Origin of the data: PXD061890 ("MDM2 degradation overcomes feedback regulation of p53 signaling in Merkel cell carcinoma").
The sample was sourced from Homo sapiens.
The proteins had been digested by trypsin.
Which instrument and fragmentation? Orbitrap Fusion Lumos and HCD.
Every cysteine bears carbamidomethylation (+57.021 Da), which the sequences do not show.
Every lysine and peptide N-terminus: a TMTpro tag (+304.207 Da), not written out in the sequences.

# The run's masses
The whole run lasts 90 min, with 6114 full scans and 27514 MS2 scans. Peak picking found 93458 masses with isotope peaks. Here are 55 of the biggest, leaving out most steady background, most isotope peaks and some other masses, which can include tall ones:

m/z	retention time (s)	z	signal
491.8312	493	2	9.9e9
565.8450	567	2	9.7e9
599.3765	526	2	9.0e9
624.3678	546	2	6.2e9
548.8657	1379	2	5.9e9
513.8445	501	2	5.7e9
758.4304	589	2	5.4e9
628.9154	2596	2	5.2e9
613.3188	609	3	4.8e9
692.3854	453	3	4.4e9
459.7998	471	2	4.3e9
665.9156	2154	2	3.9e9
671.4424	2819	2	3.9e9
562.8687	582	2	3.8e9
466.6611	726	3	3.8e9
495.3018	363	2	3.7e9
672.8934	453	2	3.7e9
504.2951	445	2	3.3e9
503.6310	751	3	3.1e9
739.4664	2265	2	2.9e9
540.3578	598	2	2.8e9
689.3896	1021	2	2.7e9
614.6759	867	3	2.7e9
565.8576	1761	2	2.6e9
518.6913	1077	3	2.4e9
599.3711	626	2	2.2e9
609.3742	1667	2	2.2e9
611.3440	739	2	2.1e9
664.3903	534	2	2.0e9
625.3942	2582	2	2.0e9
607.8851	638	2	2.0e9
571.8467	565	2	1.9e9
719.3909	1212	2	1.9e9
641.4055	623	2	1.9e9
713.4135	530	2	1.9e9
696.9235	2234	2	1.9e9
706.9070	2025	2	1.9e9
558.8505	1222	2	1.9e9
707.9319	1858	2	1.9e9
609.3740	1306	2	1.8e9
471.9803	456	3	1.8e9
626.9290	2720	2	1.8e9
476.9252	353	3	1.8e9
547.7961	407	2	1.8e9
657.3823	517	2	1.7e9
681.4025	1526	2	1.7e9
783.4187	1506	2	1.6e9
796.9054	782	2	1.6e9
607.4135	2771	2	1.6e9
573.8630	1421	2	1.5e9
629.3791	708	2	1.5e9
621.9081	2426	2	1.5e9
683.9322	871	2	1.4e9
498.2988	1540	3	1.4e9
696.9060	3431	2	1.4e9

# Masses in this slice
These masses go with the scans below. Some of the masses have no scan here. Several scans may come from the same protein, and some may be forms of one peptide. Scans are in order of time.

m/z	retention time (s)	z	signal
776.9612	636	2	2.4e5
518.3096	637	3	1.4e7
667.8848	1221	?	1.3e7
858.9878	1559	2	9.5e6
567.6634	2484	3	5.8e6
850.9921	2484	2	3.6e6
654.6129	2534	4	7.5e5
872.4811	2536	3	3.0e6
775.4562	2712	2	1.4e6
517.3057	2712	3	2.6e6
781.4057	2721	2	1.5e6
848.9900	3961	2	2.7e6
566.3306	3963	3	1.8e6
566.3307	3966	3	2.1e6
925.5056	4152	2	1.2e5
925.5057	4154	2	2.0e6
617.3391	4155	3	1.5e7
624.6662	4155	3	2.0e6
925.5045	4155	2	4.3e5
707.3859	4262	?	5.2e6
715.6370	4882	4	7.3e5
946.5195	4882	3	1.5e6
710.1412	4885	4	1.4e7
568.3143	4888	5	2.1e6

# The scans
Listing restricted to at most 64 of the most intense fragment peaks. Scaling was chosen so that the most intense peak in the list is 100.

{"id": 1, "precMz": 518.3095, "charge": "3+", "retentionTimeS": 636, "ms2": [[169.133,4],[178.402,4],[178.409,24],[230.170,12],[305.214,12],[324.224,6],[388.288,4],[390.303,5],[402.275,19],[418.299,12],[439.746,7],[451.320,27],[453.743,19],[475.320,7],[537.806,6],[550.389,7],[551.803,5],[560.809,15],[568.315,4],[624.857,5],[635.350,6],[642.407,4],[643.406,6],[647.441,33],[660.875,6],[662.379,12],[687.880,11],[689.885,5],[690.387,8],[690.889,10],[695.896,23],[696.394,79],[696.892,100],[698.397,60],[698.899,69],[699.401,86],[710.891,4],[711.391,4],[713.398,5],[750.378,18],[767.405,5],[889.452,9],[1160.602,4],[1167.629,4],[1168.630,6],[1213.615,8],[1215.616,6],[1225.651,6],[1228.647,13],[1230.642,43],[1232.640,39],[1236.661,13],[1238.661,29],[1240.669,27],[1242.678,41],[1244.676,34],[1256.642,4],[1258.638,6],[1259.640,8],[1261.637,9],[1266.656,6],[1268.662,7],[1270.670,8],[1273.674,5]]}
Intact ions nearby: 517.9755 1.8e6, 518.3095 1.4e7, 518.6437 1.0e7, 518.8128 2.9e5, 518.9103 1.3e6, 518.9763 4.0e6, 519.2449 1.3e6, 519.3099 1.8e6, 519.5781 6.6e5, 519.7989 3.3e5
Sequences that fit:
#1 LGCDRPVK - very strong
Peak annotations:
- cleaved tag, 305.21
- y3(2+), 324.22
- a1, 390.30
- y4(2+), 402.28
- b1, 418.30
- y1, 451.32
- b5(2+), 453.74
- b2, 475.32
- y2, 550.39
- b7(2+), 551.80
- y7(2+), 568.32
- b3, 635.35
- y3, 647.44
- b4, 750.38
- b5-17, 889.45

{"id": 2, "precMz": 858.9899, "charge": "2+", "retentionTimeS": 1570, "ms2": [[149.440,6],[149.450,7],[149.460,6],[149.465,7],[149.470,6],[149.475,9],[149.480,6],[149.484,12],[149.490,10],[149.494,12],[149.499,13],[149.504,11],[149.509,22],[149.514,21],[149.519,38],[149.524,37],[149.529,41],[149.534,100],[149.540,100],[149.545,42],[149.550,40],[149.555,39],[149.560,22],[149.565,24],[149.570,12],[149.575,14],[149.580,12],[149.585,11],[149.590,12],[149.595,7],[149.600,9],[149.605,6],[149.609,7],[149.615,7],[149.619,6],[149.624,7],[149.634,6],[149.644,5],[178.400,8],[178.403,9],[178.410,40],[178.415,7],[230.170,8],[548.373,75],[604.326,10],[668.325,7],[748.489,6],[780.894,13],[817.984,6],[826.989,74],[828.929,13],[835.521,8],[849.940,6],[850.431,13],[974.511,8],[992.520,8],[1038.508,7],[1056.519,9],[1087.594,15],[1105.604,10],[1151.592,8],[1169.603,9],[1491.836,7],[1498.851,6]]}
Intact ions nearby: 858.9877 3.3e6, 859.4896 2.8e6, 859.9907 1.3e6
Sequences that fit:
#1 M(ox)TDLTSSIPK - moderate
Peak annotations:
- y2, 548.37
- b3-64, 604.33
- b3, 668.33
- y4, 748.49
- p-64(2+), 826.99
- y5, 835.52
- b7-64, 992.52
- b7-18, 1038.51
- b7, 1056.52
- b8-64, 1105.60
- b8-18, 1151.59
- b8, 1169.60

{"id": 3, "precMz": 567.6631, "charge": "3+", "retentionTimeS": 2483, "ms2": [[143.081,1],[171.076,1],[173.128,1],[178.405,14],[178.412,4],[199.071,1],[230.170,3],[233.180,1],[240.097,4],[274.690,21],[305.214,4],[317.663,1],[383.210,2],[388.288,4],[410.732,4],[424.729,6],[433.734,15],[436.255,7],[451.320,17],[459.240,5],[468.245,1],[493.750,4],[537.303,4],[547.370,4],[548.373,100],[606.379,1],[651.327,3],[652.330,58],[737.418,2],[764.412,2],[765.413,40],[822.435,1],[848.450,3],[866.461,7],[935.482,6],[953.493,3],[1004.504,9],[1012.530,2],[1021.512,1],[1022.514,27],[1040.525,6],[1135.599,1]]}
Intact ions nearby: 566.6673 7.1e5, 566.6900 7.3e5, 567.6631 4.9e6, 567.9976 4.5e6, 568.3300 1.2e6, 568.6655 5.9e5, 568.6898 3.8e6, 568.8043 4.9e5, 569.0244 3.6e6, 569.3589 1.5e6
Sequences that fit:
#1 MTDLTSSIPK - very strong
Peak annotations:
- y2(2+), 274.69
- cleaved tag, 305.21
- b1, 436.26
- y1, 451.32
- b2, 537.30
- y2, 548.37
- b3, 652.33
- a4, 737.42
- b4, 765.41
- b5-18, 848.45
- b5, 866.46
- b6-18, 935.48
- b6, 953.49
- a7, 1012.53
- b7-18, 1022.51
- b7, 1040.53
- b8-18, 1135.60

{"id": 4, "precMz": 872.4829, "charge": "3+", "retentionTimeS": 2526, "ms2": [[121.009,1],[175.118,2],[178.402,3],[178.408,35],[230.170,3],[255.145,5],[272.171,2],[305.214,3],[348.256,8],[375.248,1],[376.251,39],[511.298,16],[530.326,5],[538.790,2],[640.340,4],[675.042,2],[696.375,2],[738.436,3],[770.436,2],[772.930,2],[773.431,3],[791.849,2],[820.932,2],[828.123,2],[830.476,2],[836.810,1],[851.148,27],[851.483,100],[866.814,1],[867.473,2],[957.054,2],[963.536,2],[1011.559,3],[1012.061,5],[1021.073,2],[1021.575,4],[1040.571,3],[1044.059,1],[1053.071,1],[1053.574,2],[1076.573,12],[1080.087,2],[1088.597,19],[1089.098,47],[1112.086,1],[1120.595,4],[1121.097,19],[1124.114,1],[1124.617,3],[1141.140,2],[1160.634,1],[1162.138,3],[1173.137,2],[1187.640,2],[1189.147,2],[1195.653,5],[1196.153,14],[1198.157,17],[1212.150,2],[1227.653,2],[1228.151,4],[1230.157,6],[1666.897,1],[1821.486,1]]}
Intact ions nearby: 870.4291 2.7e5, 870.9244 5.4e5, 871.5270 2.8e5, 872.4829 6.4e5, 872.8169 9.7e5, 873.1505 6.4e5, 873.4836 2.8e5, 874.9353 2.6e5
Sequences that fit:
#1 APGPPLGSM(ox)AALRPPLEEPAAPR - strong
Peak annotations:
- y1, 175.12
- y2-17, 255.15
- y2, 272.17
- cleaved tag, 305.21
- a1, 348.26
- b1, 376.25
- y5, 511.30
- b3, 530.33
- y10(2+), 538.79
- y6, 640.34
- b13(2+), 770.44
- p-64(3+), 851.15
- b18-18(2+), 1044.06
- b18(2+), 1053.07
- b18(2+) isotope, 1053.57
- y10, 1076.57
- y22-64(2+), 1088.60
- y22-64(2+) isotope, 1089.10
- y22-17(2+), 1112.09
- y22(2+), 1120.60
- b22-18(2+), 1212.15

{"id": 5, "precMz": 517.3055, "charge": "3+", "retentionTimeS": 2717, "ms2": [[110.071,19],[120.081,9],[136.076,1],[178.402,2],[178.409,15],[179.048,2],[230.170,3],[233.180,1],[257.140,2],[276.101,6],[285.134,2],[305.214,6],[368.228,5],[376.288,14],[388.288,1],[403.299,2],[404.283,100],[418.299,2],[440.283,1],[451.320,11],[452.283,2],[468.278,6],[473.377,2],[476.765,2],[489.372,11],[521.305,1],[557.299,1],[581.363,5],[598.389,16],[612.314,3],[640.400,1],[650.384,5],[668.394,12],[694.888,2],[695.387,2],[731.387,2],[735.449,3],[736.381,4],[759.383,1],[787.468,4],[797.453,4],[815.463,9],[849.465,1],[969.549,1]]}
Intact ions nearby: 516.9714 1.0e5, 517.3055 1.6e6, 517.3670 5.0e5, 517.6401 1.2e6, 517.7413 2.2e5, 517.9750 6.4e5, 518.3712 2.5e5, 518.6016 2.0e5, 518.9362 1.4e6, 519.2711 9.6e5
Sequences that fit:
#1 YLSFHFK - very strong
Peak annotations:
- imm(H), 110.07
- imm(F), 120.08
- imm(Y), 136.08
- cleaved tag, 305.21
- y3(2+), 368.23
- a1, 440.28
- y1, 451.32
- b1, 468.28
- b5(2+), 476.77
- b2, 581.36
- y2, 598.39
- a3, 640.40
- b3-18, 650.38
- b3, 668.39
- y3, 735.45
- a4, 787.47
- b4-18, 797.45
- b4, 815.46
- y5, 969.55

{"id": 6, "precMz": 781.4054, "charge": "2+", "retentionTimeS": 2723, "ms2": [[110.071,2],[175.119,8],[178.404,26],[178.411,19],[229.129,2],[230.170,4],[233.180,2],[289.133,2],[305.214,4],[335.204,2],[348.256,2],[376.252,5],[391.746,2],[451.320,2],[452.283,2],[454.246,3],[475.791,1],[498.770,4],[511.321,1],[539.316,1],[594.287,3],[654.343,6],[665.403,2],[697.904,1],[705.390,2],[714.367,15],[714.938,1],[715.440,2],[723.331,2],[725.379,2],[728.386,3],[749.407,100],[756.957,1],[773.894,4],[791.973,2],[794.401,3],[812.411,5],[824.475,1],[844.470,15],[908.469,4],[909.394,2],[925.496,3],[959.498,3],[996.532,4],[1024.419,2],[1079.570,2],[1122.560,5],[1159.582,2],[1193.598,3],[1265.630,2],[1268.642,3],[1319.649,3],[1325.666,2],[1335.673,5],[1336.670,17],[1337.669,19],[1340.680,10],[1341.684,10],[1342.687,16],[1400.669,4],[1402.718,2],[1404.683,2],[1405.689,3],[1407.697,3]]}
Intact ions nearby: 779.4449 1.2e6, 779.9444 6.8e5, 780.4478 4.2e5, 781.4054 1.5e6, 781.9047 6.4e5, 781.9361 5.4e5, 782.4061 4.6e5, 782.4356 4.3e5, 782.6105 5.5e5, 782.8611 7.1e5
Sequences that fit:
#1 AYDASLAM(ox)LMR - strong
#2 AYDASLAMLM(ox)R - very weak
Positional isomers that this scan does not fully resolve.
Peak annotations, taking the likeliest candidate:
- y1, 175.12
- y2-17, 289.13
- cleaved tag, 305.21
- a1, 348.26
- b1, 376.25
- a2, 511.32
- b2, 539.32
- b3, 654.34
- b4, 725.38
- p-64(2+), 749.41
- b5-18, 794.40
- b5, 812.41
- y8-64, 844.47
- y8, 908.47
- b6, 925.50
- y9-64, 959.50
- b7, 996.53
- b8-64, 1079.57
- y10-64, 1122.56

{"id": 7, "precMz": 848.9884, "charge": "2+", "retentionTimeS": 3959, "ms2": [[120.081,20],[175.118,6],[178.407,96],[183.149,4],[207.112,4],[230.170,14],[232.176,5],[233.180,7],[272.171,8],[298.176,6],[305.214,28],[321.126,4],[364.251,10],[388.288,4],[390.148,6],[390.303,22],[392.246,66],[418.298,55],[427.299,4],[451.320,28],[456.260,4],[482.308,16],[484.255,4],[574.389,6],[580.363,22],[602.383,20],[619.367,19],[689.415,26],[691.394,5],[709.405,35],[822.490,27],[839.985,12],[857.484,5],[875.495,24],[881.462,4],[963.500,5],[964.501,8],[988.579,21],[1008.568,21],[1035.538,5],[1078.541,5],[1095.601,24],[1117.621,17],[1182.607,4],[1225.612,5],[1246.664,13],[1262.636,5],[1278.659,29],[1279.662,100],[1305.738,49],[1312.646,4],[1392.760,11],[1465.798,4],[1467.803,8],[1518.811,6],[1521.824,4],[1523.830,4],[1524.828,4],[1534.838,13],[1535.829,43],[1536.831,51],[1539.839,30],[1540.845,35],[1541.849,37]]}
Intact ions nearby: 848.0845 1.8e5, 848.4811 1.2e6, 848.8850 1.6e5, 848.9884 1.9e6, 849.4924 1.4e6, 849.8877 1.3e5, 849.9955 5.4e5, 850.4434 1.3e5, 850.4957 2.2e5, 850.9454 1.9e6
Sequences that fit:
#1 SPLSWIEEK - strong
Peak annotations:
- internal-PLS, 298.18
- cleaved tag, 305.21
- a1, 364.25
- b1, 392.25
- y1, 451.32
- internal-PLSW, 484.26
- a3, 574.39
- y2, 580.36
- b3, 602.38
- b4, 689.42
- y3-18, 691.39
- y3, 709.41
- y4, 822.49
- p-18(2+), 839.99
- b5-18, 857.48
- b5, 875.50
- b6, 988.58
- y5, 1008.57
- y6, 1095.60
- b7, 1117.62
- b8, 1246.66
- y8, 1305.74

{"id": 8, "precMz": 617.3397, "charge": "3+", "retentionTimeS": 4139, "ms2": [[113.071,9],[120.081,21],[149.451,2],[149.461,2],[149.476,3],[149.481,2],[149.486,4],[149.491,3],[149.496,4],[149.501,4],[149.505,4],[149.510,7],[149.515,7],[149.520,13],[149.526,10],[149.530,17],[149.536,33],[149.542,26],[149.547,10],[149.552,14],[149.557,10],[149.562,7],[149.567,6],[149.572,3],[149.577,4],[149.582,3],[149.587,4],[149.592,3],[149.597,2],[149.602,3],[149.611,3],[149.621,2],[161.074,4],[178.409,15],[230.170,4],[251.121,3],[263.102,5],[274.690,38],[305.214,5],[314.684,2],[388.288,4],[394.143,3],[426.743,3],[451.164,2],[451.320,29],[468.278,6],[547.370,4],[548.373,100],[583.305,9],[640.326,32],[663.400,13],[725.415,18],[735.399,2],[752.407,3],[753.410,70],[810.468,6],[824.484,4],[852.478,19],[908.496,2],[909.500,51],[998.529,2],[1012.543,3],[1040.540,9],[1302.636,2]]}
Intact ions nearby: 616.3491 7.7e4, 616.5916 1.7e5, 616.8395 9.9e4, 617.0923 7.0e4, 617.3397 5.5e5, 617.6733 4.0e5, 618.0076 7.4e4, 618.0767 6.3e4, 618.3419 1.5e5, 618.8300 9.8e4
Sequences that fit:
#1 YDGLVGMFDPK - very strong
Peak annotations:
- imm(F), 120.08
- internal-FD, 263.10
- y2(2+), 274.69
- cleaved tag, 305.21
- internal-MFD, 394.14
- internal-GMFD, 451.16
- y1, 451.32
- b1, 468.28
- y2, 548.37
- b2, 583.31
- b3, 640.33
- y3, 663.40
- a4, 725.42
- b4-18, 735.40
- b4, 753.41
- y4, 810.47
- a5, 824.48
- b5, 852.48
- b6, 909.50
- y6, 998.53
- a7, 1012.54
- b7, 1040.54
- b9, 1302.64

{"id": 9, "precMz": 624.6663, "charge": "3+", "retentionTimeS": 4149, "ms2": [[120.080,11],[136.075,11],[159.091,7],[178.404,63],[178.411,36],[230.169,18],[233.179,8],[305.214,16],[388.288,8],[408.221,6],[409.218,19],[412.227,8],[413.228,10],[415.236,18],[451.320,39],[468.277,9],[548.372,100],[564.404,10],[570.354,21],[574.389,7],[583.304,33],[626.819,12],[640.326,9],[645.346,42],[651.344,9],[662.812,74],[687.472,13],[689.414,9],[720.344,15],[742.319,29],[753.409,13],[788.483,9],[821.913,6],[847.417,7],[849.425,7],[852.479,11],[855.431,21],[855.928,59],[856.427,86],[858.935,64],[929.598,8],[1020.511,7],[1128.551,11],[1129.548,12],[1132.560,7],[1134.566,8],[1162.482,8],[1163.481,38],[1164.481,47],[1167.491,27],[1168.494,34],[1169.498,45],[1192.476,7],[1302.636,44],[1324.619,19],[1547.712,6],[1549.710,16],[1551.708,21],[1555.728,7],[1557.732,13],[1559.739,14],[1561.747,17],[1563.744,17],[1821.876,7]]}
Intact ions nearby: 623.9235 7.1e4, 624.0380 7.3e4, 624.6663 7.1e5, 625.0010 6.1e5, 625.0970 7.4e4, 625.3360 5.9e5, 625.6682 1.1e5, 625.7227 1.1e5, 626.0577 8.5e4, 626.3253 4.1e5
Compared with scan 8, the neutral mass is about 21.98 Da heavier. Shared peaks include that scan's b1, b2, b3, b4, b5, y1 and y2. Moved by the same mass: that scan's b9 to 1324.62, y6 to 1020.51.
Sequences that fit:
#1 YDGLVGMFDPK with a sodium ion in place of a proton (+21.982 Da); the site is not settled - strong
Peak annotations:
- imm(F), 120.08
- imm(Y), 136.08
- cleaved tag, 305.21
- y1, 451.32
- b1, 468.28
- y2, 548.37
- b2, 583.30
- b3, 640.33
- y9(2+), 645.35
- b4, 753.41
- b5, 852.48
- y6, 1020.51
- b9, 1324.62

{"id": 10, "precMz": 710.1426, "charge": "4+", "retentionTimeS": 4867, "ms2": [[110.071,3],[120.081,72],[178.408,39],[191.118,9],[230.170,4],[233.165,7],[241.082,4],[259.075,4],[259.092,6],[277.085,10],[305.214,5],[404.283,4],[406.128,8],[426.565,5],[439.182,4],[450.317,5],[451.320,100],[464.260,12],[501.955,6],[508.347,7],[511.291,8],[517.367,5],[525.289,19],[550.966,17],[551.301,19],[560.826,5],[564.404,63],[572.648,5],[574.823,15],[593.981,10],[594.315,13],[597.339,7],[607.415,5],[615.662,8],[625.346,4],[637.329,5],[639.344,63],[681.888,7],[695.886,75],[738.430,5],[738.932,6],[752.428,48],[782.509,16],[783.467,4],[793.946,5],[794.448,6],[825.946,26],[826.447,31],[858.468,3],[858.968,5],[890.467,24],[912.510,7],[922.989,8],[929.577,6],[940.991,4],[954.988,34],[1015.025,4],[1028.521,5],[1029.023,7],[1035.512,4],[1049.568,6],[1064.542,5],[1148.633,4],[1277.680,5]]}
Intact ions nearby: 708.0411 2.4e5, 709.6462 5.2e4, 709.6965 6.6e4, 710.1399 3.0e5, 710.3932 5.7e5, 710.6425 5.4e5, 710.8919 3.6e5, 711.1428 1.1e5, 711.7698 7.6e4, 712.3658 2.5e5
Sequences that fit:
#1 VLHEEHVELLM(ox)EEFAFLK - very strong
Peak annotations:
- imm(H), 110.07
- imm(F), 120.08
- internal-EE-18, 241.08
- internal-M(ox)E-18, 259.08
- internal-EE, 259.09
- internal-M(ox)E, 277.09
- cleaved tag, 305.21
- b1, 404.28
- internal-M(ox)EE, 406.13
- b8(3+), 426.57
- y1, 451.32
- b9(3+), 464.26
- b10(3+), 501.96
- b2, 517.37
- b6(2+), 525.29
- b11(3+), 550.97
- b11(3+) isotope, 551.30
- y2, 564.40
- b7(2+), 574.82
- b12(3+), 593.98
- b12(3+) isotope, 594.32
- b8(2+), 639.34
- b9(2+), 695.89
- b10(2+), 752.43
- y4, 782.51
- b4, 783.47
- b11(2+), 825.95
- b11(2+) isotope, 826.45
- b12(2+), 890.47
- b5, 912.51
- y5, 929.58
- b13(2+), 954.99
- b14(2+), 1028.52
- b14(2+) isotope, 1029.02
- b6, 1049.57
- b7, 1148.63
- b8, 1277.68

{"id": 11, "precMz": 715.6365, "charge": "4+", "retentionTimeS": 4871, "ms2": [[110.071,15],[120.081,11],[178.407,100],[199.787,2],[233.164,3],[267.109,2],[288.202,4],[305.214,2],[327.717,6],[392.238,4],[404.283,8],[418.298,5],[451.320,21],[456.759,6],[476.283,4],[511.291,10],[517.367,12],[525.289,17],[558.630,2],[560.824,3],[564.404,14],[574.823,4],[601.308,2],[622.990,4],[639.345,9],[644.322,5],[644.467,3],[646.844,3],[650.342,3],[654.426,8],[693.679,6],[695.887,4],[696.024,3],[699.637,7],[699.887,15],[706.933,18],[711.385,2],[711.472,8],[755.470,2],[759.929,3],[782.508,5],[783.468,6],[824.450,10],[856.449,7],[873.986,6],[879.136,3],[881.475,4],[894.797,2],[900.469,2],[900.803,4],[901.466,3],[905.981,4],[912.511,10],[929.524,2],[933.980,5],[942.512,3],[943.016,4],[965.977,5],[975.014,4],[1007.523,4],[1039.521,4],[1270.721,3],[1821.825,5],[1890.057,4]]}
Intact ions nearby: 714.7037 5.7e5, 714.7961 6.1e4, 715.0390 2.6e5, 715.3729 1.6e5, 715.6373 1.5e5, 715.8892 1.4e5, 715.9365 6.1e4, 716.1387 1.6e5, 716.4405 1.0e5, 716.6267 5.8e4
Relative to scan 10, this peptide measures about 21.98 Da heavier. Recurring here: that scan's b5, b6(2+), b7(2+), b8(2+), b9(2+), y1, y2 and y4. Moved by the same mass, divided by the ion's charge: scan 10's b12(2+) to 901.47, b12(3+) to 601.31, b13(2+) to 965.98, b14(2+) to 1039.52.
Sequences that fit:
#1 VLHEEHVELLM(ox)EEFAFLK and a sodium ion in place of a proton (+21.982 Da), position not fixed by the fragments - strong
Peak annotations:
- imm(H), 110.07
- imm(F), 120.08
- internal-HE, 267.11
- cleaved tag, 305.21
- b3(2+), 327.72
- b4(2+), 392.24
- b1, 404.28
- y1, 451.32
- b5(2+), 456.76
- b2, 517.37
- b6(2+), 525.29
- y2, 564.40
- b7(2+), 574.82
- b12(3+), 601.31
- b8(2+), 639.35
- b13(3+), 644.32
- b3, 654.43
- b9(2+), 695.89
- p-64(4+), 699.64
- p-64(4+) isotope, 699.89
- p-17(4+), 711.39
- y3, 711.47
- a4, 755.47
- y4, 782.51
- b4, 783.47
- y11-64(2+), 824.45
- y11(2+), 856.45
- y12-64(2+), 873.99
- b12(2+), 901.47
- y12(2+), 905.98
- b5, 912.51
- b13(2+), 965.98
- b14(2+), 1039.52

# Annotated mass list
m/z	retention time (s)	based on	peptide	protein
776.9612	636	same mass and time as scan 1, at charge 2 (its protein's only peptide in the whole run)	LGCDRPVK	TBL1X (rests on one peptide)
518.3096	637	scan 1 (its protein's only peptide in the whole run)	LGCDRPVK	TBL1X (rests on one peptide)
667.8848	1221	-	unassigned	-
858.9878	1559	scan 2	M(ox)TDLTSSIPK (uncertain)	EIF2B3, if the peptide is right
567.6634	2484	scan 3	MTDLTSSIPK	EIF2B3
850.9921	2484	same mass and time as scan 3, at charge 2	MTDLTSSIPK	EIF2B3
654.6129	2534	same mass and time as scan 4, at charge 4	APGPPLGSM(ox)AALRPPLEEPAAPR	RBM42
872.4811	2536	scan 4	APGPPLGSM(ox)AALRPPLEEPAAPR	RBM42
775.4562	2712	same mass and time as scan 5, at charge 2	YLSFHFK	BLVRA
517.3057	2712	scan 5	YLSFHFK	BLVRA
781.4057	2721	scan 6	AYDASLAM(ox)LMR (site uncertain)	EIF2B3
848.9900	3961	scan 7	SPLSWIEEK	BLVRA
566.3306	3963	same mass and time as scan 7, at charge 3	SPLSWIEEK	BLVRA
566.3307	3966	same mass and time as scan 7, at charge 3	SPLSWIEEK	BLVRA
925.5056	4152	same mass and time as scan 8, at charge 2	YDGLVGMFDPK	HARS1 (or a close relative)
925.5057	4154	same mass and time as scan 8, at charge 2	YDGLVGMFDPK	HARS1 (or a close relative)
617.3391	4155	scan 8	YDGLVGMFDPK	HARS1 (or a close relative)
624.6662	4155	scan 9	YDGLVGMFDPK + a sodium ion in place of a proton (+21.982 Da) (site open)	HARS1 (or a close relative)
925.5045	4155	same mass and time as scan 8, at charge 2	YDGLVGMFDPK	HARS1 (or a close relative)
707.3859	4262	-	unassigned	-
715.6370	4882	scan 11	VLHEEHVELLM(ox)EEFAFLK + a sodium ion in place of a proton (+21.982 Da) (site open)	BLVRA
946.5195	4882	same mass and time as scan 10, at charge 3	VLHEEHVELLM(ox)EEFAFLK	BLVRA
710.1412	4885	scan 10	VLHEEHVELLM(ox)EEFAFLK	BLVRA
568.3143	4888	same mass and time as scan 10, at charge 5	VLHEEHVELLM(ox)EEFAFLK	BLVRA

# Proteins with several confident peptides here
- Scans 3 and 6: 2 peptides of Translation initiation factor eIF2B subunit gamma (EIF2B3, Q9NR50). These scans cover residues 16-25 and 123-133 of its 452 residues. Scan 2 may belong here too.
- Scans 5, 7, 10 and 11: 3 peptides of Biliverdin reductase A (BLVRA, P53004). These scans cover residues 120-137, 211-219 and 228-234 of its 296 residues.